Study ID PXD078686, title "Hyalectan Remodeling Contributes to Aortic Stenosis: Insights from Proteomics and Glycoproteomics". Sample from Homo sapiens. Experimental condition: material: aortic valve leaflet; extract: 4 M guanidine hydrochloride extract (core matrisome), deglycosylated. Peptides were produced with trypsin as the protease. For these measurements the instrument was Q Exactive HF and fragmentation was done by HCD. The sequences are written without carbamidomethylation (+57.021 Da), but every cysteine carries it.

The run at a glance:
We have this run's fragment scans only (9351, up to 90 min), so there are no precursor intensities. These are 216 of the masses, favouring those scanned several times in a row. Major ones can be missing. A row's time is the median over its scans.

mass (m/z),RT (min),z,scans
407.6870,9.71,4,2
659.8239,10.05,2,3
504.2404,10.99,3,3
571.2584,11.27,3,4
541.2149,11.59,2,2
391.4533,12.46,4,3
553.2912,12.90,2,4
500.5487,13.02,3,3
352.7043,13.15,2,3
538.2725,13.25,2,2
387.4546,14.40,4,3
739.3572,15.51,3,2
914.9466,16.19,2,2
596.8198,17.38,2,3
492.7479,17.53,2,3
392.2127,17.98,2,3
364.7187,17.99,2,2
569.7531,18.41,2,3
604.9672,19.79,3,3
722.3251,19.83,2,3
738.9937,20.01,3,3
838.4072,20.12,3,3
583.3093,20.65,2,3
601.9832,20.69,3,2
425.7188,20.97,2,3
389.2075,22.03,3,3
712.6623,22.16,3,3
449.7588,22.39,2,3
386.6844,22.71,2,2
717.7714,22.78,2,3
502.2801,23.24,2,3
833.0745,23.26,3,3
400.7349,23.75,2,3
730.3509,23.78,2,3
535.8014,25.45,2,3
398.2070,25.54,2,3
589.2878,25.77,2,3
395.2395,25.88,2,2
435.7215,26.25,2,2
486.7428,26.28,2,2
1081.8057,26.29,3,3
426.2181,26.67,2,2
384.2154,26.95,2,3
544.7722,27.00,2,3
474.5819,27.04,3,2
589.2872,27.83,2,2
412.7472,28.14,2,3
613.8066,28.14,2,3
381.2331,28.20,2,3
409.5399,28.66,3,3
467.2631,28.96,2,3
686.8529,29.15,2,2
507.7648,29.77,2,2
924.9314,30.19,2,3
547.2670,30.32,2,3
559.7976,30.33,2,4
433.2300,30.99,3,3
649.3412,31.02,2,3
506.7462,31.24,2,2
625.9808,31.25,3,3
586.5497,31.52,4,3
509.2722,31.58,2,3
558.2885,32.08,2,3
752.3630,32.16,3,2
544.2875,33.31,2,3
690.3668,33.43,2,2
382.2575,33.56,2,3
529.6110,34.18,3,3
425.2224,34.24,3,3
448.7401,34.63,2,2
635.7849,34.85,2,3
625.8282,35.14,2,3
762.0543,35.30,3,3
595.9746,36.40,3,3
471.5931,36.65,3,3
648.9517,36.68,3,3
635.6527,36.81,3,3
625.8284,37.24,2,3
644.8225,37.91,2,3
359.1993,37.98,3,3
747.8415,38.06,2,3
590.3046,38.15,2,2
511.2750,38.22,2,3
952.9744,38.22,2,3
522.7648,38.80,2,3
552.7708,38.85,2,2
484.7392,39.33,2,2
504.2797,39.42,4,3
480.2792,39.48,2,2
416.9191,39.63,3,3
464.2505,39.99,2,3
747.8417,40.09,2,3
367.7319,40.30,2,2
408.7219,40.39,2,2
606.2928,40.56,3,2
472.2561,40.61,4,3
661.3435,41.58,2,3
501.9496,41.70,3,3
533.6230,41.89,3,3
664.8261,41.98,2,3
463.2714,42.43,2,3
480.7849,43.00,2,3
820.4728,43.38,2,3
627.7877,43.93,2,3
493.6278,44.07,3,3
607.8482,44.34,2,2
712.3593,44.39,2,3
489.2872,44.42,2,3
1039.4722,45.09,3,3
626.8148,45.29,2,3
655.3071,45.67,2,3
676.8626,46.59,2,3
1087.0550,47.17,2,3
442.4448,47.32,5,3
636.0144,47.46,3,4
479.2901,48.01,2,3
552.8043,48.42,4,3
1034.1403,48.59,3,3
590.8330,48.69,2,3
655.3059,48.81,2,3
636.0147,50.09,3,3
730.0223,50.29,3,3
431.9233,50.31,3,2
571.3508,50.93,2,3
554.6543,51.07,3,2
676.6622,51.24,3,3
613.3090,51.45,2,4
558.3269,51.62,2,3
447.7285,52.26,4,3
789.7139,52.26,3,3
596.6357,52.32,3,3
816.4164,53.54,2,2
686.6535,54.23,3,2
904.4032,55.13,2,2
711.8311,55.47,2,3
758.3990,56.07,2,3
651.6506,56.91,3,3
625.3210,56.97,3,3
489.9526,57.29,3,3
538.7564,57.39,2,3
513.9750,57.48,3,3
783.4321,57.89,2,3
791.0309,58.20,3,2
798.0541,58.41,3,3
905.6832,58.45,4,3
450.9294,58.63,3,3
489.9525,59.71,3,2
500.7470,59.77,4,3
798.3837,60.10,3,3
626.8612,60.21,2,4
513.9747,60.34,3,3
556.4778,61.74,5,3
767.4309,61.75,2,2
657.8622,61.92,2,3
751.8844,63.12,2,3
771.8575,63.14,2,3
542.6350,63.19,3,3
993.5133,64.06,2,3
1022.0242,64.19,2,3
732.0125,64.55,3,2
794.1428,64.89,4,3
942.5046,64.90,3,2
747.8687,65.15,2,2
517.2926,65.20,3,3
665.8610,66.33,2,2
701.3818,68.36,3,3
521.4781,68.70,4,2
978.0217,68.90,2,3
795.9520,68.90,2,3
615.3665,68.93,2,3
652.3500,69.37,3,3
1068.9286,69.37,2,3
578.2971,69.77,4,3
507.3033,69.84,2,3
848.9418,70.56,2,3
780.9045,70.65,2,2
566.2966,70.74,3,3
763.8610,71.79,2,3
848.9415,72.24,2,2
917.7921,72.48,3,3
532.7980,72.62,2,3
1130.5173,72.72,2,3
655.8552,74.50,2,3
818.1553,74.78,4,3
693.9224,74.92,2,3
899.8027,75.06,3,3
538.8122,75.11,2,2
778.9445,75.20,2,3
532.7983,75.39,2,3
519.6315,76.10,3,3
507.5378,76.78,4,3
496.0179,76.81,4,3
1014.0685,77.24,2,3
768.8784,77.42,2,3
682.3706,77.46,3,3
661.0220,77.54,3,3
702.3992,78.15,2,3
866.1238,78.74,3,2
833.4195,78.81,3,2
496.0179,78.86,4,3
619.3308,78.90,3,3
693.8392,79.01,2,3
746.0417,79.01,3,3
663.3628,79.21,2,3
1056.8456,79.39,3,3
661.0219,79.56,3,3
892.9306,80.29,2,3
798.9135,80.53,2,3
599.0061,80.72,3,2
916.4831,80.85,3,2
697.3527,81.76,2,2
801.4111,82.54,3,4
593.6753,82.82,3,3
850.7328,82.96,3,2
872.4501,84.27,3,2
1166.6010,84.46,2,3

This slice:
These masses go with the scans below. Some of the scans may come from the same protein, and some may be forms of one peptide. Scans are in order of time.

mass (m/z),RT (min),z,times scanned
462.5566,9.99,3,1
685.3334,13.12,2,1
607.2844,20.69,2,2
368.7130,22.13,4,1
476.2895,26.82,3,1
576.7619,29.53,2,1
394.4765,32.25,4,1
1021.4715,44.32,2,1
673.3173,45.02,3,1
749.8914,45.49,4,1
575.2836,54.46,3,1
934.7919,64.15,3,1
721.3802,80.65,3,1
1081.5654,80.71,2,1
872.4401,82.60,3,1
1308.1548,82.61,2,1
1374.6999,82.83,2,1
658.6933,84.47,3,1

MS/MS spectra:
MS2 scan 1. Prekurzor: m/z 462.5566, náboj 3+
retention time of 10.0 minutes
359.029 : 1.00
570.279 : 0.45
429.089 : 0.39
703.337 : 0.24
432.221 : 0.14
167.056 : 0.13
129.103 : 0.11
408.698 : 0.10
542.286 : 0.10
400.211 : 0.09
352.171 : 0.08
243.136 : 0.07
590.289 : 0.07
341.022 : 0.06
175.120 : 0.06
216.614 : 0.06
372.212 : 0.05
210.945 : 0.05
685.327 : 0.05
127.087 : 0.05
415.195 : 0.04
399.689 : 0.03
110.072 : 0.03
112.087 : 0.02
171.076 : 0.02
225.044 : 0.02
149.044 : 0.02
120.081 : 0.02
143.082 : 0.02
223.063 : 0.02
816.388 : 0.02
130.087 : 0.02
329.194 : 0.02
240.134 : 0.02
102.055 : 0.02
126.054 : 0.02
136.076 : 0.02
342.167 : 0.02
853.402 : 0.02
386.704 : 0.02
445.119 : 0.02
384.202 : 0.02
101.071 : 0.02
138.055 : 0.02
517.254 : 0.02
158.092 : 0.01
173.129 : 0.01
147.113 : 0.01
Annotation:
  175.120 y1 +R
  342.167 y5²⁺
  703.337 b6
  158.092 y1-NH3
  685.327 b6-H2O
  112.087 imm R-NH3
  136.076 imm Y
Assignment: TTICNLYTM[+15.9949]PR (low)
Source protein: Folliculin-interacting protein 1 (FNIP1, Q8TF40), if the peptide is right

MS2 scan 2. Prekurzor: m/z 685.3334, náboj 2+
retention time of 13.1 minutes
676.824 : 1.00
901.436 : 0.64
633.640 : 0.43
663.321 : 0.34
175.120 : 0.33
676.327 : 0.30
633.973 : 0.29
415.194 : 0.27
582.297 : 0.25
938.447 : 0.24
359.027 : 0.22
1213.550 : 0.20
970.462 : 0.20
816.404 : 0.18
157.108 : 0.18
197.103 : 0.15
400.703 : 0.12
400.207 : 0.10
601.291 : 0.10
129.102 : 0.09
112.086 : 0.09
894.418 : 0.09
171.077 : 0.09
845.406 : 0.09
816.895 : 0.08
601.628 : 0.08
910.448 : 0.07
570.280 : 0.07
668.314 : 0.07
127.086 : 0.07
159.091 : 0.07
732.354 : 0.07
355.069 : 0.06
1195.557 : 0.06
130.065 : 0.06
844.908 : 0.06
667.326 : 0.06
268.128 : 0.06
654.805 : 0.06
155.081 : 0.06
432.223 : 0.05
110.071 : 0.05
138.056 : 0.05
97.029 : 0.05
Annotation:
  175.120 y1 +R
  432.223 y4 +P[+15.9949]GS
  400.703 y8²⁺
  970.462 y10 +P[+15.9949]G
  1213.550 y12 +GW
  400.207 b3 +RGW
  570.280 b5 +P[+15.9949]G
  667.326 b6 +P
  938.447 b9 +P[+15.9949]GT
  1195.557 b12 +P[+15.9949]GS
  157.108 y1-H2O
  415.194 y4-NH3
  197.103 b2-NH3
  676.327 precursor-H2O²⁺
  676.824 precursor-NH3²⁺
  127.086 internal-GP-CO
  155.081 internal-GP
  171.077 internal-P[+15.9949]G
  268.128 internal-P[+15.9949]GP
  112.086 imm R-NH3
  159.091 imm W
Assignment: RGWP[+15.9949]GPP[+15.9949]GTP[+15.9949]GSR (moderate)
Source protein: Collagen alpha-6(VI) chain (COL6A6, A6NMZ7), if the peptide is right

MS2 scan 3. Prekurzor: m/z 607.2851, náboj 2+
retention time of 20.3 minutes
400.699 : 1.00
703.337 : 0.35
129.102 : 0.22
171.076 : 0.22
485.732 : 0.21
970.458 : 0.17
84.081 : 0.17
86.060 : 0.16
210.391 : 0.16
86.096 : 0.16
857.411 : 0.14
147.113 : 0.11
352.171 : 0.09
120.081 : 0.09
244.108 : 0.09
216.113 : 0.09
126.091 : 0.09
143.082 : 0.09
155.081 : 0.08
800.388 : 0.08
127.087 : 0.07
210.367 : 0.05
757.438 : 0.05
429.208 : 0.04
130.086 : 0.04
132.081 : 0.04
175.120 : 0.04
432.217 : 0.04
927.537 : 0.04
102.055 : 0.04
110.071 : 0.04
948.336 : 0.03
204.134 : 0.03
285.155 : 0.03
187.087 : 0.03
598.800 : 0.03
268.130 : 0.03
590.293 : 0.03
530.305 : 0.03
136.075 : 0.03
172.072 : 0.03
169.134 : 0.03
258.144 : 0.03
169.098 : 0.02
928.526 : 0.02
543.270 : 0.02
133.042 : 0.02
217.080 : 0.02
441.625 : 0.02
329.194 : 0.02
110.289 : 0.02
Annotation:
  175.120 y1 +R
  432.217 y4 +P[+15.9949]GS
  590.293 y6 +GT
  703.337 y7 +P[+15.9949]
  352.171 y7²⁺
  800.388 y8 +P
  400.699 y8²⁺
  857.411 y9 +G
  429.208 y9²⁺
  970.458 y10 +P[+15.9949]
  485.732 y10²⁺
  244.108 b2 +GW
  216.113 a2
  127.087 internal-GP-CO
  143.082 internal-P[+15.9949]G-CO
  155.081 internal-GP
  171.076 internal-P[+15.9949]G
  268.130 internal-P[+15.9949]GP
Assignment: GWP[+15.9949]GPP[+15.9949]GTP[+15.9949]GSR (moderate)
Source protein: Collagen alpha-6(VI) chain (COL6A6, A6NMZ7), if the peptide is right

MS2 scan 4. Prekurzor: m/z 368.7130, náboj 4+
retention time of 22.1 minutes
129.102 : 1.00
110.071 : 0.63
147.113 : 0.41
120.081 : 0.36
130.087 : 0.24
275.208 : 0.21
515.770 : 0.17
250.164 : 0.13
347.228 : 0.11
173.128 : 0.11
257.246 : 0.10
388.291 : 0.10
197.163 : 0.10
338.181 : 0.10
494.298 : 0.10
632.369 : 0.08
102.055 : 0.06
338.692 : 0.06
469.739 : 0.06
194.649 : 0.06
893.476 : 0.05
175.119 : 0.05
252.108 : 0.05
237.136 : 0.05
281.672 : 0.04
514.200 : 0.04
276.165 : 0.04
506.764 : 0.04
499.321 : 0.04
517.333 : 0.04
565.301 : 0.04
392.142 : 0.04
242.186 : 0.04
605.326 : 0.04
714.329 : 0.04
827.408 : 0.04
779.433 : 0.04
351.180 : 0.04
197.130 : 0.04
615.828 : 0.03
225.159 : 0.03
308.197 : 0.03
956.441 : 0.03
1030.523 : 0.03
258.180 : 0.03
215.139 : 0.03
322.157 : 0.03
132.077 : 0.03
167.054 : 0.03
Annotation:
  147.113 y1 +K
  275.208 y2 +K
  388.291 y3 +L
  194.649 y3²⁺
  517.333 y4 +E
  632.369 y5 +D
  779.433 y6 +F
  893.476 y7 +N
  1030.523 y8 +H
  515.770 y8²⁺
  565.301 y9²⁺ +V
  615.828 y10²⁺ +T
  242.186 b2 +KL
  129.102 y1-H2O
  130.087 y1-NH3
  258.180 y2-NH3
  499.321 y4-H2O
  250.164 y4-H2O²⁺
  506.764 y8-H2O²⁺
  225.159 b2-NH3
  281.672 b5-NH3²⁺
  338.692 b6-NH3²⁺
  469.739 b8-NH3²⁺
  197.130 internal-LT-H2O
  215.139 internal-LT
  237.136 internal-VH
  252.108 internal-HN
  338.181 internal-TVH
  351.180 internal-VHN
  392.142 internal-FDE
  102.055 imm E
  110.071 imm H
  120.081 imm F
Assignment: KLTVHNFDELKK (very high)
Source protein: Collagen alpha-6(VI) chain (COL6A6, A6NMZ7)

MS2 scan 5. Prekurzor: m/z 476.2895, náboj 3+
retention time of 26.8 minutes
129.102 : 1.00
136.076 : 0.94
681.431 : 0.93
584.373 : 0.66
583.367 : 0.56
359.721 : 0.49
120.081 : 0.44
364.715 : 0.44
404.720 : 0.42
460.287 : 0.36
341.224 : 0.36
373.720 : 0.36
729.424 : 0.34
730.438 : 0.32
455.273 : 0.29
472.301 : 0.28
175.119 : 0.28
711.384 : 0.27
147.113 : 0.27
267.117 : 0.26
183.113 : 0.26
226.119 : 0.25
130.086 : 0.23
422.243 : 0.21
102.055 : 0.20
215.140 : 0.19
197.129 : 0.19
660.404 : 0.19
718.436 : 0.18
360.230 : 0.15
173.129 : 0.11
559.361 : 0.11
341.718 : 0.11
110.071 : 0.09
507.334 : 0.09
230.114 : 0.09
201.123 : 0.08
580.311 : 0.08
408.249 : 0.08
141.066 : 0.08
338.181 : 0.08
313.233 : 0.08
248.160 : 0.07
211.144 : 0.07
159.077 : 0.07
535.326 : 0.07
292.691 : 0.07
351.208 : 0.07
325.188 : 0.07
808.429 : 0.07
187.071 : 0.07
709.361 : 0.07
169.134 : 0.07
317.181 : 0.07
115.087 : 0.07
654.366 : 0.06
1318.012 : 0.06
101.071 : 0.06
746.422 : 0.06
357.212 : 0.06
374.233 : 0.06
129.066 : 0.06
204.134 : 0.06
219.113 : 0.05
Annotation:
  147.113 y1 +K
  374.233 y3 +NL
  584.373 y5 +PI
  292.691 y5²⁺
  681.431 y6 +P
  341.224 b3 +RAI
  455.273 b4 +N
  583.367 b5 +K
  746.422 b6 +Y
  373.720 b6²⁺
  422.243 b7²⁺ +P
  129.102 y1-H2O
  130.086 y1-NH3
  357.212 y3-NH3
  364.715 b6-H2O²⁺
  313.233 a3
  718.436 a6
  211.144 internal-PI
  325.188 internal-PIN
  535.326 internal-PPINL
  136.076 imm Y
Assignment: RAINKYPPINLK (very high)
Source protein: Collagen alpha-6(VI) chain (COL6A6, A6NMZ7)

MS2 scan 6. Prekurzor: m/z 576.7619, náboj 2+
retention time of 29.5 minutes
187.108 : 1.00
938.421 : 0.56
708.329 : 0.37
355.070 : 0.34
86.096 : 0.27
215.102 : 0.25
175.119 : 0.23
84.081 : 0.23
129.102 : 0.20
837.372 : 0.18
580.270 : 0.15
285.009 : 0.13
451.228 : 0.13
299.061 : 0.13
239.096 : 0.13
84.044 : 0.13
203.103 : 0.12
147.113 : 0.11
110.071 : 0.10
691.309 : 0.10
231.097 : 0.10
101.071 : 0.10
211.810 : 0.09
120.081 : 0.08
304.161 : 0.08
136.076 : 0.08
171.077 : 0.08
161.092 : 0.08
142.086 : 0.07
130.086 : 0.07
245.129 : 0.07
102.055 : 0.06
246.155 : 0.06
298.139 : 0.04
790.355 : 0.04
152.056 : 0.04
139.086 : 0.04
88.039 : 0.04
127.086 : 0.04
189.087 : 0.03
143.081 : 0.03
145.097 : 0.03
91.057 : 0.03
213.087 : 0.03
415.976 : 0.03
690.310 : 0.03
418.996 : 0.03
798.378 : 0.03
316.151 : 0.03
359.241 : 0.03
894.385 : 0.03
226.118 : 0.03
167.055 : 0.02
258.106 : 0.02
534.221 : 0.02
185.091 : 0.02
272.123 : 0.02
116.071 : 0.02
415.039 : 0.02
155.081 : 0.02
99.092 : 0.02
Annotation:
  175.119 y1 +R
  304.161 y2 +E
  451.228 y3 +F
  580.270 y4 +E
  708.329 y5 +Q
  837.372 y6 +E
  938.421 y7 +T
  215.102 b2 +DV
  316.151 b3 +T
  691.309 y5-NH3
  298.139 b3-H2O
  88.039 a1
  187.108 a2
  203.103 internal-TE-CO
  213.087 internal-TE-H2O
  231.097 internal-TE
  258.106 internal-EQ
  534.221 internal-EQEF
  84.044 imm E-H2O
  101.071 imm Q
  102.055 imm E
  120.081 imm F
Assignment: DVTEQEFER (very high)
Source protein: Collagen alpha-6(VI) chain (COL6A6, A6NMZ7)

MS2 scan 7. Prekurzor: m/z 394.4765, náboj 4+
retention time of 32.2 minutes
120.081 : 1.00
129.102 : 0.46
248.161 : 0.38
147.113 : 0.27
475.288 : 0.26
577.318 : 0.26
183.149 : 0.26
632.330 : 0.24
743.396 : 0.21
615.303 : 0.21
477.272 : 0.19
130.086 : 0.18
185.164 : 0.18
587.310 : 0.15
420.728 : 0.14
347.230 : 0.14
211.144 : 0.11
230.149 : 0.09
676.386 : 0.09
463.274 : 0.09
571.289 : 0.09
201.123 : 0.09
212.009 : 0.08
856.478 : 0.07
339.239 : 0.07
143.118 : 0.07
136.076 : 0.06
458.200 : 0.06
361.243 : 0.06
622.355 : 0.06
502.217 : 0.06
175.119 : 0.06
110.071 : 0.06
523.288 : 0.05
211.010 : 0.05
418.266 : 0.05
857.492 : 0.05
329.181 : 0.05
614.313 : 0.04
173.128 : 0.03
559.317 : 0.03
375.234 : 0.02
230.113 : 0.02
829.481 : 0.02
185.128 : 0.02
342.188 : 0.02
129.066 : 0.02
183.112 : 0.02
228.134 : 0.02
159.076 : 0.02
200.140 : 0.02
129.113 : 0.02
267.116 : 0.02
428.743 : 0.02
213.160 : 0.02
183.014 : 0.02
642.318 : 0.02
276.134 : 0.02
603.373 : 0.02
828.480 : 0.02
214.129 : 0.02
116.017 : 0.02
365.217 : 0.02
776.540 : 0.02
Annotation:
  147.113 y1 +K
  248.161 y2 +T
  347.230 y3 +V
  418.266 y4 +A
  475.288 y5 +G
  622.355 y6 +F
  214.129 b2 +RG
  342.188 b3 +Q
  502.217 b4 +C
  615.303 b5 +I
  743.396 b6 +K
  420.728 b7²⁺ +P
  477.272 b8²⁺ +L
  129.102 y1-H2O
  130.086 y1-NH3
  230.149 y2-H2O
  201.123 y4-NH3²⁺
  129.113 a1
  587.310 a5
  129.066 internal-GA
  183.149 internal-PL-CO
  211.144 internal-PL
  228.134 internal-GAV
  276.134 internal-FGA
  329.181 internal-GAVT
  339.239 internal-IKP
  120.081 imm F
Assignment: RGQCIKPLFGAVTK (very high)
Source protein: Fibrillin-1 (FBN1, P35555)

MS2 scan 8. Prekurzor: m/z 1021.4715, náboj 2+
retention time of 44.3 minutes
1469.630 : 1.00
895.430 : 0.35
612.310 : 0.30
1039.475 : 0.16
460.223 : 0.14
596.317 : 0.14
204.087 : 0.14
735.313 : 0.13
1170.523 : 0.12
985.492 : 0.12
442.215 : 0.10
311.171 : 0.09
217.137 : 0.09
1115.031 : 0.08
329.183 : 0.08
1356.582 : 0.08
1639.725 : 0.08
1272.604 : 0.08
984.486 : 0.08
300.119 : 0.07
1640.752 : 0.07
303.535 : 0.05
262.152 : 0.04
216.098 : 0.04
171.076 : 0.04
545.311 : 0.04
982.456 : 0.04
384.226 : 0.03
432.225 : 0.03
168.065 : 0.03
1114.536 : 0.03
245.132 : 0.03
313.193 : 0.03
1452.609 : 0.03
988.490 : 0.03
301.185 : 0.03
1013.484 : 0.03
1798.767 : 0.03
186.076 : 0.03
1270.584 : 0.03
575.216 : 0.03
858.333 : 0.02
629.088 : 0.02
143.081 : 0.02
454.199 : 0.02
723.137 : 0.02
Annotation:
  612.310 y6
  895.430 y9 +PGE
  982.456 y10 +S
  1039.475 y11 +G
  1170.523 y12 +M
  1356.582 y14 +GE
  1469.630 y15 +P[+15.9949]
  735.313 y15²⁺
  1639.725 y17 +GL
  245.132 b2 +MI
  460.223 b5 +SAG
  1452.609 y15-NH3
  442.215 b5-H2O
  217.137 a2
  432.225 a5
  143.081 internal-P[+15.9949]G-CO
  171.076 internal-P[+15.9949]G
  216.098 internal-SAG
  300.119 internal-P[+15.9949]GE
  329.183 internal-ISAG
  575.216 internal-P[+15.9949]GEMGS
Assignment: MISAGLP[+15.9949]GEMGSPGEP[+15.9949]GPP[+15.9949]GR (very low); MISAGLP[+15.9949]GEMGSP[+15.9949]GEP[+15.9949]GPPGR (very low); MISAGLP[+15.9949]GEMGSP[+15.9949]GEPGPP[+15.9949]GR (very low)
The peaks do not settle the modification site.
Source protein: Collagen alpha-6(VI) chain (COL6A6, A6NMZ7), if the peptide is right

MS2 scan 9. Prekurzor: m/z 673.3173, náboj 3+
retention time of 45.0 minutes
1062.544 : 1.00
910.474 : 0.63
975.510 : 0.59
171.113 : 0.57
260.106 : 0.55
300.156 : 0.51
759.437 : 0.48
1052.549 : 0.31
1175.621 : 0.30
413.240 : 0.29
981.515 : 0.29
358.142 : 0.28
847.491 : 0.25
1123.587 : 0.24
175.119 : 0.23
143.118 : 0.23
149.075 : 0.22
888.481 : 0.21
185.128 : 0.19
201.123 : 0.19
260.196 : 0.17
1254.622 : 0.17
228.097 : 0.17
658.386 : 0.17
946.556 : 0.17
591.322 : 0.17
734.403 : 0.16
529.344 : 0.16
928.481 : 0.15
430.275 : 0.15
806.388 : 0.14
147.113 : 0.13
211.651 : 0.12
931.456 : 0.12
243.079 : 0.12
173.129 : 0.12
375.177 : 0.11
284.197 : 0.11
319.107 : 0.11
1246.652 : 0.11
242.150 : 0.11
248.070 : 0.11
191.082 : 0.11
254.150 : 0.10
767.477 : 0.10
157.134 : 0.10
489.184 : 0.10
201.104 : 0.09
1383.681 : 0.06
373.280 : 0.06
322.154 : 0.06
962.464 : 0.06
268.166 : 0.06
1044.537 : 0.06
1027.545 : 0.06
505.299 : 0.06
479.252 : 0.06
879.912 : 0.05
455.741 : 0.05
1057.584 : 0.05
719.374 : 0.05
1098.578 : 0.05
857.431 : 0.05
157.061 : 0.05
Annotation:
  147.113 y1 +K
  910.474 y9
  455.741 y9²⁺
  981.515 y10 +A
  1052.549 y11 +A
  1123.587 y12 +A
  1254.622 y13 +M
  1383.681 y14 +E
  806.388 y16²⁺ +PM
  879.912 y17²⁺ +F
  260.106 b2 +MQ
  300.156 y3-NH3
  243.079 b2-NH3
  358.142 internal-PME
  489.184 internal-PMEM
Assignment: MQFPMEMAAAP[+15.9949]GRP[+15.9949]GPP[+15.9949]GK (moderate)
Source protein: Collagen alpha-1(XVI) chain (COL16A1, Q07092), if the peptide is right

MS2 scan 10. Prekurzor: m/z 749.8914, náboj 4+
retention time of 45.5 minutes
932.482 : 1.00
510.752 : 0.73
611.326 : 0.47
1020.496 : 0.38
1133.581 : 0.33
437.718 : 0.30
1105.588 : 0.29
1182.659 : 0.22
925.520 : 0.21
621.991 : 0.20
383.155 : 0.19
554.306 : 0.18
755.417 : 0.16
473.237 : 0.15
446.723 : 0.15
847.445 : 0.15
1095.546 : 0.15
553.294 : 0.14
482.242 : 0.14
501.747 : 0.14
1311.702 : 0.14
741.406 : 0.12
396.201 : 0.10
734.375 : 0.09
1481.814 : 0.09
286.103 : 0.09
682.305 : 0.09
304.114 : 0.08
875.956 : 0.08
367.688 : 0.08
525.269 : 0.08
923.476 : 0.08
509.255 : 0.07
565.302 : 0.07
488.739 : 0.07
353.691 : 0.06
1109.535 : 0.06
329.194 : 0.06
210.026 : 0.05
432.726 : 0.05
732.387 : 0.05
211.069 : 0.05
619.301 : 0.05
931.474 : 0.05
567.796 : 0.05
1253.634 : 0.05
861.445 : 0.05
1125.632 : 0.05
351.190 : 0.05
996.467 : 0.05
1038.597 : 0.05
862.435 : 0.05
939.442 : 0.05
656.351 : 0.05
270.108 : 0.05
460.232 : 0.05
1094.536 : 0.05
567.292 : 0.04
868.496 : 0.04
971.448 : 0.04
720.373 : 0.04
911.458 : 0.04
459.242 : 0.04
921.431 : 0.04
Annotation: none
Assignment: no peptide assigned

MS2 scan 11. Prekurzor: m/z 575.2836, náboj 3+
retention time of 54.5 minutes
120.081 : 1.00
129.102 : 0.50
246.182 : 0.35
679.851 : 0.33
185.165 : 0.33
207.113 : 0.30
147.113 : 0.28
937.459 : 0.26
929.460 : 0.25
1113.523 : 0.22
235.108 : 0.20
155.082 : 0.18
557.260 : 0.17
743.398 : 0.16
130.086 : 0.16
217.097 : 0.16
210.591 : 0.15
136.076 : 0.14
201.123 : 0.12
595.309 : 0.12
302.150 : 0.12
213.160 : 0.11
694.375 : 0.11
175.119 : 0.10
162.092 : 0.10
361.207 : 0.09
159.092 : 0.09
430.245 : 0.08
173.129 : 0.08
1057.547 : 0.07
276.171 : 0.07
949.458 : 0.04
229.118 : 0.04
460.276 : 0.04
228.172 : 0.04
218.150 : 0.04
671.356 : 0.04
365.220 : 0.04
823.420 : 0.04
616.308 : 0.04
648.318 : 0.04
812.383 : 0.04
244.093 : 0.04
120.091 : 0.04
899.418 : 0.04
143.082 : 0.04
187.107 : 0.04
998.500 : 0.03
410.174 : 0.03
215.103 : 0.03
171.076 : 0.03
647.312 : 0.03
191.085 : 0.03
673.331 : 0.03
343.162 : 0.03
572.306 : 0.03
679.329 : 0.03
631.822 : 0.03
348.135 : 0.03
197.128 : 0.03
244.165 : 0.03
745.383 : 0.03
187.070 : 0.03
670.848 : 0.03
Annotation:
  147.113 y1 +K
  246.182 y2 +V
  361.207 y3 +D
  460.276 y4 +V
  743.398 y7 +GPE
  929.460 y9 +GE
  1057.547 y10 +K
  679.851 y13²⁺ +PGF
  235.108 b2 +FS
  129.102 y1-H2O
  130.086 y1-NH3
  228.172 y2-H2O
  670.848 y13-H2O²⁺
  217.097 b2-H2O
  348.135 b3-H2O
  207.113 a2
  155.082 internal-PG
  187.070 internal-GE
  187.107 internal-VD-CO
  201.123 internal-EV-CO
  215.103 internal-VD
  229.118 internal-EV
  244.093 internal-GEG
  276.171 internal-FK
  302.150 internal-PGF
  430.245 internal-PGFK
  616.308 internal-PGFKGE
  120.081 imm F
  671.356 y13-H2O²⁺+i
Assignment: FSMPGFKGEGPEVDVK (very high)
Source protein: Neuroblast differentiation-associated protein AHNAK (AHNAK, Q09666)

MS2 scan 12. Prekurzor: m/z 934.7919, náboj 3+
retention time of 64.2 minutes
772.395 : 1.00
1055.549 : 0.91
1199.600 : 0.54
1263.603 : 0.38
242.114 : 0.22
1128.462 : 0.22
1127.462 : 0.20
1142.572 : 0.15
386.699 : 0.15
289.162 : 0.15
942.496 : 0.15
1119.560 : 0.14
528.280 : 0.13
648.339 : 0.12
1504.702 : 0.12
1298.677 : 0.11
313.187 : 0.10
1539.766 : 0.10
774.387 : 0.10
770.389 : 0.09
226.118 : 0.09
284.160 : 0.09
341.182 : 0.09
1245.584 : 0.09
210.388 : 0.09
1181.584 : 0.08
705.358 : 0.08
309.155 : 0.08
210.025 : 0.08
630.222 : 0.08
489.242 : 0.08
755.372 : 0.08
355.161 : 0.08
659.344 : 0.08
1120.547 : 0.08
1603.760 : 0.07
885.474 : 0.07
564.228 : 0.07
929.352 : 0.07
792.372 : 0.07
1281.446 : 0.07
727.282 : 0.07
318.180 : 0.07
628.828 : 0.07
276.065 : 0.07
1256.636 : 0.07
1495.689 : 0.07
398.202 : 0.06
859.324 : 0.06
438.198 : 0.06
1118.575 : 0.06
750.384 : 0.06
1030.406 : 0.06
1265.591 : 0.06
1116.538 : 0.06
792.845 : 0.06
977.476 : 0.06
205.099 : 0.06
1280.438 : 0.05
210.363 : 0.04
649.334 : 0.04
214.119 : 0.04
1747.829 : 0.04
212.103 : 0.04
Annotation: none
Assignment: not identified

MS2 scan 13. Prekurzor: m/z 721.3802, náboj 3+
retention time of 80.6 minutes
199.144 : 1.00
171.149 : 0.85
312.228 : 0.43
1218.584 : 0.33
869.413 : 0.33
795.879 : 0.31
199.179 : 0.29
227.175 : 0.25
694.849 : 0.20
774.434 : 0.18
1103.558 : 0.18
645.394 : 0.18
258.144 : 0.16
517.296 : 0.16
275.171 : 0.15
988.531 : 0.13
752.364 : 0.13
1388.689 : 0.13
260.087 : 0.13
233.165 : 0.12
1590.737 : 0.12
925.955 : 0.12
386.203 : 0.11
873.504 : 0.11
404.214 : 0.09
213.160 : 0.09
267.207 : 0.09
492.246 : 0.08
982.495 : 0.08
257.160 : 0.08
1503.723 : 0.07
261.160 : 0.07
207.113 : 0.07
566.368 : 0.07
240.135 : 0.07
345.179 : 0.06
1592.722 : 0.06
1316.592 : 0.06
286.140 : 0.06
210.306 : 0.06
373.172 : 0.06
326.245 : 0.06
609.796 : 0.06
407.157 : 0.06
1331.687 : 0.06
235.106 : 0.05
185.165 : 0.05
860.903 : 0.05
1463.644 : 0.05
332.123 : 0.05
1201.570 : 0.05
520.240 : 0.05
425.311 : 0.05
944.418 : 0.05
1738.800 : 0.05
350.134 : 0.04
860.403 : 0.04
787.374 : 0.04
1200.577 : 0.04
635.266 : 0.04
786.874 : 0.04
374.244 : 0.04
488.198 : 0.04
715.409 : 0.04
Annotation:
  275.171 y2 +QK
  404.214 y3 +E
  517.296 y4 +L
  645.394 y5 +K
  873.504 y7 +VE
  988.531 y8 +D
  1103.558 y9 +D
  1218.584 y10 +D
  609.796 y10²⁺
  694.849 y12²⁺ +GL
  1503.723 y13 +D
  752.364 y13²⁺
  1590.737 y14 +S
  795.879 y14²⁺
  869.413 y15²⁺ +F
  925.955 y16²⁺ +L
  982.495 y17²⁺ +L
  199.144 b2 +VV
  312.228 b3 +L
  425.311 b4 +L
  774.434 b7 +FSD
  1388.689 b13
  257.160 y2-H2O
  258.144 y2-NH3
  386.203 y3-H2O
  1200.577 y10-H2O
  786.874 y14-H2O²⁺
  860.403 y15-H2O²⁺
  860.903 y15-NH3²⁺
  171.149 a2
  185.165 internal-VL-CO
  199.179 internal-LL-CO
  207.113 internal-FS-CO
  213.160 internal-VL
  227.175 internal-LL
  233.165 internal-LF-CO
  235.106 internal-FS
  260.087 internal-SDG
  261.160 internal-LF
  286.140 internal-DGL
  326.245 internal-VLL
  332.123 internal-FSD-H2O
  350.134 internal-FSD
  373.172 internal-SDGL
  374.244 internal-LLF
  407.157 internal-FSDG
  787.374 y14-H2O²⁺+i
  1201.570 y10-H2O+i
Assignment: VVLLFSDGLDDDVEKLEQK (very high)
Source protein: Collagen alpha-6(VI) chain (COL6A6, A6NMZ7)

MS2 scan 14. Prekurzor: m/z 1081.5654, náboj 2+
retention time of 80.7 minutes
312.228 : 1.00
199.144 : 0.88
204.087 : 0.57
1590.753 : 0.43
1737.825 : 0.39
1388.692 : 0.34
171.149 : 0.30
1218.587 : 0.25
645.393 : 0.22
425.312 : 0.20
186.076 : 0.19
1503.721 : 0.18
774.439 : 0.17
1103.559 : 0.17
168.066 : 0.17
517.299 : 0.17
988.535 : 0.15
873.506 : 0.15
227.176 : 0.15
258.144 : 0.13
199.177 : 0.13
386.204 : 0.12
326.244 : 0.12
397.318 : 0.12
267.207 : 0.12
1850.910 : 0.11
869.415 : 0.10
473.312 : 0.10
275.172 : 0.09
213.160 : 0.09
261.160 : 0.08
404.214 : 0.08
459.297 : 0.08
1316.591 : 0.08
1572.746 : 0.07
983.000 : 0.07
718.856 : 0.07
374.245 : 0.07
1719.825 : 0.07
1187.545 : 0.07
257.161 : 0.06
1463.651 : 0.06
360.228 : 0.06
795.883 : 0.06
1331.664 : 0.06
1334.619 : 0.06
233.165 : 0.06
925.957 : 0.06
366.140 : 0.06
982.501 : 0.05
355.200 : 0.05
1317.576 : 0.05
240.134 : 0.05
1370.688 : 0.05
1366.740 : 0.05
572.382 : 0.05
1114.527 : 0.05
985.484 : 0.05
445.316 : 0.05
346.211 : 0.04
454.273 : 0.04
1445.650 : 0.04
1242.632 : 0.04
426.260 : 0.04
The same neutral mass as scan 13, at another charge and at about the same time. The peaks in common include that scan's y9, y10, y13, y14, y14²⁺, y15²⁺, y16²⁺ and y17²⁺.
Annotation:
  275.172 y2 +QK
  404.214 y3 +E
  517.299 y4 +L
  645.393 y5 +K
  873.506 y7 +VE
  988.535 y8 +D
  1103.559 y9 +D
  1218.587 y10 +D
  1331.664 y11 +L
  1503.721 y13 +DG
  1590.753 y14 +S
  795.883 y14²⁺
  1737.825 y15 +F
  869.415 y15²⁺
  1850.910 y16 +L
  925.957 y16²⁺
  982.501 y17²⁺ +L
  199.144 b2 +VV
  312.228 b3 +L
  425.312 b4 +L
  572.382 b5 +F
  774.439 b7 +SD
  1388.692 b13
  257.161 y2-H2O
  258.144 y2-NH3
  386.204 y3-H2O
  1572.746 y14-H2O
  1719.825 y15-H2O
  1370.688 b13-H2O
  171.149 a2
  397.318 a4
  213.160 internal-VL
  227.176 internal-LL
  233.165 internal-LF-CO
  261.160 internal-LF
  326.244 internal-VLL
  374.245 internal-LLF
  473.312 internal-VLLF
  983.000 y17²⁺+i
Assignment: VVLLFSDGLDDDVEKLEQK (very high)
Source protein: Collagen alpha-6(VI) chain (COL6A6, A6NMZ7)

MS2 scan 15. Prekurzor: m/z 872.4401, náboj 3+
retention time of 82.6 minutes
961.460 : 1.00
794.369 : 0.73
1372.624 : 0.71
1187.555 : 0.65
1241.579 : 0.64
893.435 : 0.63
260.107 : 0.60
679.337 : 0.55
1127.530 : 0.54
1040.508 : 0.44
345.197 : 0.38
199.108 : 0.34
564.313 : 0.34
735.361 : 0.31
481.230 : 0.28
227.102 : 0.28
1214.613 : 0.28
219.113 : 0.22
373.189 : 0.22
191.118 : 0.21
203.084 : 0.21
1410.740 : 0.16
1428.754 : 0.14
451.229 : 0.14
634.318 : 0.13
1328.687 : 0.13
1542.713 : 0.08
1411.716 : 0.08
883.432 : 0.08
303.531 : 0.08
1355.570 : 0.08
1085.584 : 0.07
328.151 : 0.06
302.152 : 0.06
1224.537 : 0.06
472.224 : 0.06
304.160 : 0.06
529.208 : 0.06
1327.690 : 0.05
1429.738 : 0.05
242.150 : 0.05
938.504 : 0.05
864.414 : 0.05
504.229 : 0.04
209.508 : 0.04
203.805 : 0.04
Annotation:
  634.318 y6
  735.361 y7 +T
  864.414 y8 +E
  961.460 y9 +P
  481.230 y9²⁺
  1187.555 y11 +PE
  219.113 b2 +AF
  938.504 b9
  1085.584 b10 +F
  1214.613 b11 +E
  1327.690 b12 +I
  1428.754 b13 +T
  472.224 y9-H2O²⁺
  1410.740 b13-H2O
  191.118 a2
  242.150 internal-LGA
  328.151 internal-TPE
  529.208 internal-DHFE
Assignment: AFLGALLDHFEITPEPETSVTGDR (high)
Source protein: Collagen alpha-6(VI) chain (COL6A6, A6NMZ7)

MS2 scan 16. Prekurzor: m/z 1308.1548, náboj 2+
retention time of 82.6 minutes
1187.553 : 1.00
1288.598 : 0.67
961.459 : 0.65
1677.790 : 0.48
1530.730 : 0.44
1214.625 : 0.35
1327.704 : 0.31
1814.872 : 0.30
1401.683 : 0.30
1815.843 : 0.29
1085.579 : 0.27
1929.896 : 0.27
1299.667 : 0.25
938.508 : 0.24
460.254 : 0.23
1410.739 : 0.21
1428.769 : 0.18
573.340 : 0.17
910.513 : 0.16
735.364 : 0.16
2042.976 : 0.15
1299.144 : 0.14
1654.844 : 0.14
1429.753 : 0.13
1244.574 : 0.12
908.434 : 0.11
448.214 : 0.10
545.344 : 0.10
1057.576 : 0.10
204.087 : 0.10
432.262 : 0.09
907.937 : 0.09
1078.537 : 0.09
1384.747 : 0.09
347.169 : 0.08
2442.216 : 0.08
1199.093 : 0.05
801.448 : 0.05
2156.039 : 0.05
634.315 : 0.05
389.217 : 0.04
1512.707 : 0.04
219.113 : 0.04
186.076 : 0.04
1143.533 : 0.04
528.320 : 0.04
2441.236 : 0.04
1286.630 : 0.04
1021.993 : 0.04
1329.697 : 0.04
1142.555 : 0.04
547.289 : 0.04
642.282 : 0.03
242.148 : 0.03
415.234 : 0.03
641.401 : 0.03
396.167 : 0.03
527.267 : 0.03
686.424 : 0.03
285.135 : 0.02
The same neutral mass as scan 15, at another charge and at about the same time. The peaks in common include that scan's b10, b11, b12, b13, y6, y7, y9 and y11.
Annotation:
  347.169 y3 +GDR
  448.214 y4 +T
  547.289 y5 +V
  634.315 y6 +S
  735.364 y7 +T
  961.459 y9 +PE
  1187.553 y11 +PE
  1288.598 y12 +T
  1401.683 y13 +I
  1530.730 y14 +E
  1677.790 y15 +F
  1814.872 y16 +H
  907.937 y16²⁺
  1929.896 y17 +D
  2042.976 y18 +L
  1021.993 y18²⁺
  2156.039 y19 +L
  1078.537 y19²⁺
  1142.555 y21²⁺ +GA
  1199.093 y22²⁺ +L
  219.113 b2 +AF
  389.217 b4 +LG
  460.254 b5 +A
  573.340 b6 +L
  686.424 b7 +L
  801.448 b8 +D
  938.508 b9 +H
  1085.579 b10 +F
  1214.625 b11 +E
  1327.704 b12 +I
  1428.769 b13 +T
  1654.844 b15 +PE
  1512.707 y14-H2O
  1410.739 b13-H2O
  432.262 a5
  545.344 a6
  910.513 a9
  1057.576 a10
  1299.144 precursor-H2O²⁺
  242.148 internal-LGA
  285.135 internal-HF
  908.434 y16²⁺+i
Assignment: AFLGALLDHFEITPEPETSVTGDR (very high)
Source protein: Collagen alpha-6(VI) chain (COL6A6, A6NMZ7)

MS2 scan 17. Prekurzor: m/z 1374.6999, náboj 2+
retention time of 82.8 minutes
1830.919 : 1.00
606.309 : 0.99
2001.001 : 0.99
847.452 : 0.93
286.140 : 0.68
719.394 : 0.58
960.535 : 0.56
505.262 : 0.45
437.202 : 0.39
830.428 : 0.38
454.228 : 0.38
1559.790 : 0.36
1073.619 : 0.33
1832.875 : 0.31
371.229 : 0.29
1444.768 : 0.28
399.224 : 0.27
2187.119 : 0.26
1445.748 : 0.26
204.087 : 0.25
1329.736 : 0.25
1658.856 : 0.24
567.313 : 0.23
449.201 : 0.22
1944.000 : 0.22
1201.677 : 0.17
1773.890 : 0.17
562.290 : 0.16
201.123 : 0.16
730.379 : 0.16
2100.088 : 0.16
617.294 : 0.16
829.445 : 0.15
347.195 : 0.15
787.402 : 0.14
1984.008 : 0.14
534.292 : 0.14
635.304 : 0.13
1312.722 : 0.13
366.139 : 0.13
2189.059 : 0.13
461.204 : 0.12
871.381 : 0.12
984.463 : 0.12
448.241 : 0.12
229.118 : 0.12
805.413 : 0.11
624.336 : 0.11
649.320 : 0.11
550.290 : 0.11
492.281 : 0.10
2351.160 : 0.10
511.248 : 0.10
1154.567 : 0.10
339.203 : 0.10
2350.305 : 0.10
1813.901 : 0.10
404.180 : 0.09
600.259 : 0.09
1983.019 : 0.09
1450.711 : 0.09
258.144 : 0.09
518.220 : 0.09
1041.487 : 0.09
Annotation:
  347.195 y3 +AEK
  448.241 y4 +T
  505.262 y5 +G
  606.309 y6 +T
  719.394 y7 +I
  847.452 y8 +Q
  960.535 y9 +I
  1073.619 y10 +L
  1201.677 y11 +Q
  1329.736 y12 +Q
  1444.768 y13 +D
  1559.790 y14 +D
  1658.856 y15 +V
  1773.890 y16 +D
  1830.919 y17 +G
  1944.000 y18 +I
  2001.001 y19 +G
  2100.088 y20 +V
  2187.119 y21 +S
  286.140 b3 +GID
  399.224 b4 +I
  562.290 b5 +Y
  649.320 b6 +S
  805.413 b8 +VG
  829.445 y8-H2O
  830.428 y8-NH3
  1312.722 y12-NH3
  1813.901 y17-NH3
  1983.019 y19-H2O
  1984.008 y19-NH3
  730.379 b7-H2O
  787.402 b8-H2O
  258.144 a3
  371.229 a4
  534.292 a5
  201.123 internal-ID-CO
  229.118 internal-ID
Assignment: GIDIYSVGIGDVDDQQLIQITGTAEK (very high)
Source protein: Collagen alpha-6(VI) chain (COL6A6, A6NMZ7)

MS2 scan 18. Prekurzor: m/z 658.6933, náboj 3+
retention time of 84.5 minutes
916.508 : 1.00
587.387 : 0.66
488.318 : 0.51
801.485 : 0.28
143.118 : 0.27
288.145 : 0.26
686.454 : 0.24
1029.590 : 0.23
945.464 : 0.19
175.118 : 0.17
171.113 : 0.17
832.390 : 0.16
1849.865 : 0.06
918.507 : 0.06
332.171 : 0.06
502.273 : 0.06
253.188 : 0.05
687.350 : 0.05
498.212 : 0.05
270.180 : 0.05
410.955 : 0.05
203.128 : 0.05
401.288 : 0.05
Annotation:
  175.118 y1 +R
  401.288 y3 +LI
  488.318 y4 +S
  587.387 y5 +V
  686.454 y6 +V
  801.485 y7 +D
  916.508 y8 +D
  1029.590 y9 +I
  171.113 b2 +AV
  143.118 a2
Assignment: AVN[+0.9840]ITSENLIDDVVSLIR isolated at M+2 (low); AVNITSEN[+0.9840]LIDDVVSLIR isolated at M+2 (low)
Source protein: Complement component C9 (C9, P02748)

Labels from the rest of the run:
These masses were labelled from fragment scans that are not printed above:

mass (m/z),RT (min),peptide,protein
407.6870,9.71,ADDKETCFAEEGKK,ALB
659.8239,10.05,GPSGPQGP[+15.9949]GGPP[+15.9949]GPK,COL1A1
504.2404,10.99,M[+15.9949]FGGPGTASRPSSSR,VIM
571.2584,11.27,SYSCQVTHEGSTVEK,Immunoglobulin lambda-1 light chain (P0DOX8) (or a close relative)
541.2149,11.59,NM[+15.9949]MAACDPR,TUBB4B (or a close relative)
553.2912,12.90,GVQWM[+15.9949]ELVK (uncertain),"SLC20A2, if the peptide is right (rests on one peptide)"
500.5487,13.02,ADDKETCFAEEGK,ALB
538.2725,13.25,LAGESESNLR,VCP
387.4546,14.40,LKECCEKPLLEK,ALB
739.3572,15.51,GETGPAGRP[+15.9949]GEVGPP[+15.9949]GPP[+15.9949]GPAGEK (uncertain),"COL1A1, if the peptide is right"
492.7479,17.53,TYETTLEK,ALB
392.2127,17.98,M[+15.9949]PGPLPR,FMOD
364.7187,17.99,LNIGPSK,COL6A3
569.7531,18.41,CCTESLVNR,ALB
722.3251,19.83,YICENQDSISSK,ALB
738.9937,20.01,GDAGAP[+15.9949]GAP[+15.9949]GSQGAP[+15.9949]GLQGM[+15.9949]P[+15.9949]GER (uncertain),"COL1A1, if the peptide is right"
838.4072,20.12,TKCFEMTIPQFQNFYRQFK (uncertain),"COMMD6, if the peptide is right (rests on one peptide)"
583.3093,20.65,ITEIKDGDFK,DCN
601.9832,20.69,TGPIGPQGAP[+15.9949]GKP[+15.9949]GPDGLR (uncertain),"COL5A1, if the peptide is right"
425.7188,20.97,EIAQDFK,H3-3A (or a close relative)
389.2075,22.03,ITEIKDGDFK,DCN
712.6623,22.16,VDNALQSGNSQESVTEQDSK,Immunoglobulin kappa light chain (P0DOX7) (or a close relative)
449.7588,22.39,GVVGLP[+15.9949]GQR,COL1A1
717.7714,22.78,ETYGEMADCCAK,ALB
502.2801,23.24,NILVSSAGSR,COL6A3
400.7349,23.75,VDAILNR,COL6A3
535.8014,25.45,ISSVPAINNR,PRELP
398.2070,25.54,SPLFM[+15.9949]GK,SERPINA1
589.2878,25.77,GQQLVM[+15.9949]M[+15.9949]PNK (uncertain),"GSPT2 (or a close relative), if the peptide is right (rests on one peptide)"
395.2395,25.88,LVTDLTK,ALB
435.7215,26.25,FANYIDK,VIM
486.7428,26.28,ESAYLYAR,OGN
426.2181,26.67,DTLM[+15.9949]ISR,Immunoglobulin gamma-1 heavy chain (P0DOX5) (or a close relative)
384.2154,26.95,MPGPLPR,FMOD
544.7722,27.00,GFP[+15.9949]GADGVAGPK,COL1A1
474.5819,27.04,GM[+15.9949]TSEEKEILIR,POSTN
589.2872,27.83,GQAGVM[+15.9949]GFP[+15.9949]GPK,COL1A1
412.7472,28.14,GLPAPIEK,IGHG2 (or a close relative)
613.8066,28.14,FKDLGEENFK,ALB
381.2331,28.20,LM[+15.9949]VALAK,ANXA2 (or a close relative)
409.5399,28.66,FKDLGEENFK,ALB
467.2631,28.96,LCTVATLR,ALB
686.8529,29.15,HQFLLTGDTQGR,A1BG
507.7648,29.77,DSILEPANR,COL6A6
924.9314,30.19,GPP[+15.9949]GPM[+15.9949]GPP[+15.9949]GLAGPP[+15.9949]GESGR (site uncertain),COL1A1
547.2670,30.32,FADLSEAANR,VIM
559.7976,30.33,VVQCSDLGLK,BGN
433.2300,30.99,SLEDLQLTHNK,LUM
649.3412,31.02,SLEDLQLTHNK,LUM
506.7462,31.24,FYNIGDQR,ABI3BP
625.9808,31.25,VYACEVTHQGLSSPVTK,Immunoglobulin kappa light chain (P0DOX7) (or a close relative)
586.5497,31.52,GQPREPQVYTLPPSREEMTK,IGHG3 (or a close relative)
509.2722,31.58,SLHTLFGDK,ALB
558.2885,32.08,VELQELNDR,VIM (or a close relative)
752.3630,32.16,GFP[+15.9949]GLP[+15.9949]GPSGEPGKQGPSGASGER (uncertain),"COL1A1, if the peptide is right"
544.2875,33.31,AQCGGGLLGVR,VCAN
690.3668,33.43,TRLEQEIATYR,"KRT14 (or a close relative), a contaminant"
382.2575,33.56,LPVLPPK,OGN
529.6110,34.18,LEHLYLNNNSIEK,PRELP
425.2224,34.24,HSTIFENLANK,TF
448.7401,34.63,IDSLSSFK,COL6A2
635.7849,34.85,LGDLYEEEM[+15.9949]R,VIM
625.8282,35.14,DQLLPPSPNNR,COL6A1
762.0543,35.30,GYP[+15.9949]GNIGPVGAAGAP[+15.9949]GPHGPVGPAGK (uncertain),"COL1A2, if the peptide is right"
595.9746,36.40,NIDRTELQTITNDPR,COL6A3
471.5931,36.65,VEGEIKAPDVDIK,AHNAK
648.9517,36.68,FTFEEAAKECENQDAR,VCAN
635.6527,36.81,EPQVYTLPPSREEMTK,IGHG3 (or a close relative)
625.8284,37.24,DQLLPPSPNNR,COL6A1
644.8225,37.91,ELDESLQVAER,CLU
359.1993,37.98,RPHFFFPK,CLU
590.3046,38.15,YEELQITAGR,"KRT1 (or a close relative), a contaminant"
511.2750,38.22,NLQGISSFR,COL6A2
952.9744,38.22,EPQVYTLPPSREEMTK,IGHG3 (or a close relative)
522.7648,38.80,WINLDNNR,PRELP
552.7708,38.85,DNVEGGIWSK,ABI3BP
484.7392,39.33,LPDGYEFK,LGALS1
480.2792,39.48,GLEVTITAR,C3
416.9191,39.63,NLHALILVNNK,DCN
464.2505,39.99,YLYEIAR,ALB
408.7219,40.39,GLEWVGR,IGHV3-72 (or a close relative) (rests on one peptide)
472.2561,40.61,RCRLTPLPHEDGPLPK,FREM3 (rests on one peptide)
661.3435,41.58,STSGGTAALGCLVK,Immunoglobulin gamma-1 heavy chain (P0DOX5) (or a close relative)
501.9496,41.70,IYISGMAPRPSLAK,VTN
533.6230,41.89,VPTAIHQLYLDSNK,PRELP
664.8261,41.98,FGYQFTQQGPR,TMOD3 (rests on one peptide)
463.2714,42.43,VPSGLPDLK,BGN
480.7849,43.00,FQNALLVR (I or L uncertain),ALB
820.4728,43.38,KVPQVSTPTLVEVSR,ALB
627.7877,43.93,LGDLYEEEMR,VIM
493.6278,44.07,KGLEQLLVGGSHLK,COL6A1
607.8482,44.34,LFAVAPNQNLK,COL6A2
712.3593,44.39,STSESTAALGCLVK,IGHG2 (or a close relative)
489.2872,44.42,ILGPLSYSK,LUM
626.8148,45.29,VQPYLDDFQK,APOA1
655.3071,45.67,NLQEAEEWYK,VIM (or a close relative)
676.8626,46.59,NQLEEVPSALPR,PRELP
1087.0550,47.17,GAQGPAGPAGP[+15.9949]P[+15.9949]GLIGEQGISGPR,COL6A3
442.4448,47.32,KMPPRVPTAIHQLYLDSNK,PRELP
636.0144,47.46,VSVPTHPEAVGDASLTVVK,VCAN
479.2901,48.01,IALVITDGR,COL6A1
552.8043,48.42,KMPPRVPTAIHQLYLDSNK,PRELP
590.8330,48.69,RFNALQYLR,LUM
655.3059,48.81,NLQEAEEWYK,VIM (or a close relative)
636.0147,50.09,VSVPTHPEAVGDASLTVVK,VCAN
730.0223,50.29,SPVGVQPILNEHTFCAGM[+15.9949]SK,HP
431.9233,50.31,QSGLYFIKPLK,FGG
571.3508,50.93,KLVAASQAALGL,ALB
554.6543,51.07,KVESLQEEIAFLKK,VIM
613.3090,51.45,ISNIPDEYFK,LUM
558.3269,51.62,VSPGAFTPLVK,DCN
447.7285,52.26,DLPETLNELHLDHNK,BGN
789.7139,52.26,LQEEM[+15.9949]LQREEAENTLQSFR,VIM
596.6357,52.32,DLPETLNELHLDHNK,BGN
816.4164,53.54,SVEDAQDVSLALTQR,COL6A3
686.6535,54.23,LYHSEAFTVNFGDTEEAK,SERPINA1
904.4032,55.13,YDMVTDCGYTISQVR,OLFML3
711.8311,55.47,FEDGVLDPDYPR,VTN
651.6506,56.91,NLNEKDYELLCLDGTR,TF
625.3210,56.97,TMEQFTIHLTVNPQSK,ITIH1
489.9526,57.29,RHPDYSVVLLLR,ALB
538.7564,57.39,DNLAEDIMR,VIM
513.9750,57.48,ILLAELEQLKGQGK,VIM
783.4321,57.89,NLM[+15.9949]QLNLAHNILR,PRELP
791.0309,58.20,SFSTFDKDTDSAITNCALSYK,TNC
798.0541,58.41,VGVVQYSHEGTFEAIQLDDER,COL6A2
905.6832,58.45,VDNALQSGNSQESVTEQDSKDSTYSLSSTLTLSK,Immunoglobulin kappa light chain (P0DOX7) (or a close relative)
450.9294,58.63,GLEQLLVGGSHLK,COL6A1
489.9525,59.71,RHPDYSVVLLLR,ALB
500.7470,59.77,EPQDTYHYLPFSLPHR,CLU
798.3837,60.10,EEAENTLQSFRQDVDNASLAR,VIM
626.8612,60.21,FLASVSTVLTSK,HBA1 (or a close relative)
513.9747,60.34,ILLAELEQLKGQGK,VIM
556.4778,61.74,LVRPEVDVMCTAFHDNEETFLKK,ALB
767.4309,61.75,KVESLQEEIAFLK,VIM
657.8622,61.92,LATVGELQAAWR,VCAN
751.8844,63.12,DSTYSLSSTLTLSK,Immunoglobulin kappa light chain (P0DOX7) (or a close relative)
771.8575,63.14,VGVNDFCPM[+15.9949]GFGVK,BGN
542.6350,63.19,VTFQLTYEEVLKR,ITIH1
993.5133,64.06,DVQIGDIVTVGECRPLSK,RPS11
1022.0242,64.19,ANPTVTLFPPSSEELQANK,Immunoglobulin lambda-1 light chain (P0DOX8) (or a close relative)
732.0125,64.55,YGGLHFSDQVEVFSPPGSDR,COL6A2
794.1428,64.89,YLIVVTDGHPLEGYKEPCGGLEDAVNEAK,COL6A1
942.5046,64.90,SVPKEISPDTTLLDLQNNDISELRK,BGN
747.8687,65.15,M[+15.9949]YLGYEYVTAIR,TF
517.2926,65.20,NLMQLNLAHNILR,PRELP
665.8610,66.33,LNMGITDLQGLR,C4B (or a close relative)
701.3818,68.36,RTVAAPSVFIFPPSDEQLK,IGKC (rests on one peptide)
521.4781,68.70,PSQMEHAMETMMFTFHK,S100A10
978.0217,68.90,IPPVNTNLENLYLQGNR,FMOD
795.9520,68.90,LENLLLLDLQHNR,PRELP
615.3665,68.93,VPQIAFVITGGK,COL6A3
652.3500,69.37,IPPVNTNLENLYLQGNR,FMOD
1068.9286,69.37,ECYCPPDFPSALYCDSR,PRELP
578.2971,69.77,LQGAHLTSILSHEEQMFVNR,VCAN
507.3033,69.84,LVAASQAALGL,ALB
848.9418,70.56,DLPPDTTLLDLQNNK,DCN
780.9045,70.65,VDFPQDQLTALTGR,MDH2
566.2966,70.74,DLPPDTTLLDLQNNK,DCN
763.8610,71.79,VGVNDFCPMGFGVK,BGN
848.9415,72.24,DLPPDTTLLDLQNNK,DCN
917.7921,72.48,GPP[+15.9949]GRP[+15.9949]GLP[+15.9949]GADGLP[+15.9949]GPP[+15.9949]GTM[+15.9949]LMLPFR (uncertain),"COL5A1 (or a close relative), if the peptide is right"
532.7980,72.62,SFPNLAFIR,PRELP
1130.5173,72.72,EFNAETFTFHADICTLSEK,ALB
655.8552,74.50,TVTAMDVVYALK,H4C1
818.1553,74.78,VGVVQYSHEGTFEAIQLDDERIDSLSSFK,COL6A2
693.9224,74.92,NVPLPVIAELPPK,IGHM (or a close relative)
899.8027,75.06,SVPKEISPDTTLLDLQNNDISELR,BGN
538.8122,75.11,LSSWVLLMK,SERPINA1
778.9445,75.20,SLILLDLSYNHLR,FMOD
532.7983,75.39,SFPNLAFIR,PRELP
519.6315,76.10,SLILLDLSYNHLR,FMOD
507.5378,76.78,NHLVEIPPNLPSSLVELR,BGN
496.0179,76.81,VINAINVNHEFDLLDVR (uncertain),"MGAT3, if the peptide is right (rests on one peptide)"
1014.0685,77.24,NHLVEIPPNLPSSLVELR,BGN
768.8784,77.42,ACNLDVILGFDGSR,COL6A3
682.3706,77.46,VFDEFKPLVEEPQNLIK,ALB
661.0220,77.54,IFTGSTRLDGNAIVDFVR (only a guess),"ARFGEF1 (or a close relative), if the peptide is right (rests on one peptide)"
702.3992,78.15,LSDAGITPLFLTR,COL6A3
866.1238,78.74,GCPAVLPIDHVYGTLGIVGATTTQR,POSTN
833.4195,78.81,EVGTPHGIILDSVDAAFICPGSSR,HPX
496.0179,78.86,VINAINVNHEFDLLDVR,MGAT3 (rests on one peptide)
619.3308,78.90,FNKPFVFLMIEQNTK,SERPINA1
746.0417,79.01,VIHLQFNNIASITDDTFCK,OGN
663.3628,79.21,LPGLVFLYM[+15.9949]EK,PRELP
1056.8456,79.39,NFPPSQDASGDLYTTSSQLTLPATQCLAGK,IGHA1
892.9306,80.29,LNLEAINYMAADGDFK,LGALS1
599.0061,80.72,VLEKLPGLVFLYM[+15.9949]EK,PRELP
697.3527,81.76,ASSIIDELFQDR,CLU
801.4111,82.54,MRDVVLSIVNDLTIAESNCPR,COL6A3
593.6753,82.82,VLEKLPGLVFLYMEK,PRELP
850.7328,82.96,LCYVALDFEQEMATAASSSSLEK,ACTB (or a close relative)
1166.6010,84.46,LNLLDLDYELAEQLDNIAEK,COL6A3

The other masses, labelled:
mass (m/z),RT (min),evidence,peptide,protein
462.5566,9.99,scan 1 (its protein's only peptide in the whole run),TTICNLYTM[+15.9949]PR (uncertain),"FNIP1, if the peptide is right (rests on one peptide)"
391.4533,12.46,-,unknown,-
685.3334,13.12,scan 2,RGWP[+15.9949]GPP[+15.9949]GTP[+15.9949]GSR (uncertain),"COL6A6, if the peptide is right"
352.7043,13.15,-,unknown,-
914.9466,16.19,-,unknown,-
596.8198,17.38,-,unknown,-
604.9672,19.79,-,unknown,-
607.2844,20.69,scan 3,GWP[+15.9949]GPP[+15.9949]GTP[+15.9949]GSR (uncertain),"COL6A6, if the peptide is right"
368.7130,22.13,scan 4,KLTVHNFDELKK,COL6A6
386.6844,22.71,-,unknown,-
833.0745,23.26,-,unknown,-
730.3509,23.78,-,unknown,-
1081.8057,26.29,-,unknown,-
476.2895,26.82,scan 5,RAINKYPPINLK,COL6A6
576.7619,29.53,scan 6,DVTEQEFER,COL6A6
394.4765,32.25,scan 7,RGQCIKPLFGAVTK,FBN1
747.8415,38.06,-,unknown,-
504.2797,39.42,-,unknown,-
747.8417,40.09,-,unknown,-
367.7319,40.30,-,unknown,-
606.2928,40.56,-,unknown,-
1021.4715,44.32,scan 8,MISAGLP[+15.9949]GEMGSPGEP[+15.9949]GPP[+15.9949]GR (only a guess),"COL6A6, if the peptide is right"
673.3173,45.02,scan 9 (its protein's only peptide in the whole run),MQFPMEMAAAP[+15.9949]GRP[+15.9949]GPP[+15.9949]GK (uncertain),"COL16A1, if the peptide is right (rests on one peptide)"
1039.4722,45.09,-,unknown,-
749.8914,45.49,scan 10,unknown,-
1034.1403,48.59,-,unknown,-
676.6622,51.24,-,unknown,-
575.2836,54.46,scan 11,FSMPGFKGEGPEVDVK,AHNAK
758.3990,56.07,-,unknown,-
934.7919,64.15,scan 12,unknown,-
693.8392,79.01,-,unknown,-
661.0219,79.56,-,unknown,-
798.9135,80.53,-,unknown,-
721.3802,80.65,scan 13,VVLLFSDGLDDDVEKLEQK,COL6A6
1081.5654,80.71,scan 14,VVLLFSDGLDDDVEKLEQK,COL6A6
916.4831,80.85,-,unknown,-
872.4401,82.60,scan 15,AFLGALLDHFEITPEPETSVTGDR,COL6A6
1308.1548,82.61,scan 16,AFLGALLDHFEITPEPETSVTGDR,COL6A6
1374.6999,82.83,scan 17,GIDIYSVGIGDVDDQQLIQITGTAEK,COL6A6
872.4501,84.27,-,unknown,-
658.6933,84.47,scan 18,AVN[+0.9840]ITSENLIDDVVSLIR isolated at M+2 (uncertain),C9

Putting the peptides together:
- Scans 4, 5, 6, 13, 14, 15, 16 and 17: 6 peptides of Collagen alpha-6(VI) chain (COL6A6, A6NMZ7). These scans cover residues 1129-1166, 1298-1316, 1767-1775, 1986-2009 and 2168-2179 of its 2263 residues. Scans 2, 3 and 8 may belong here too.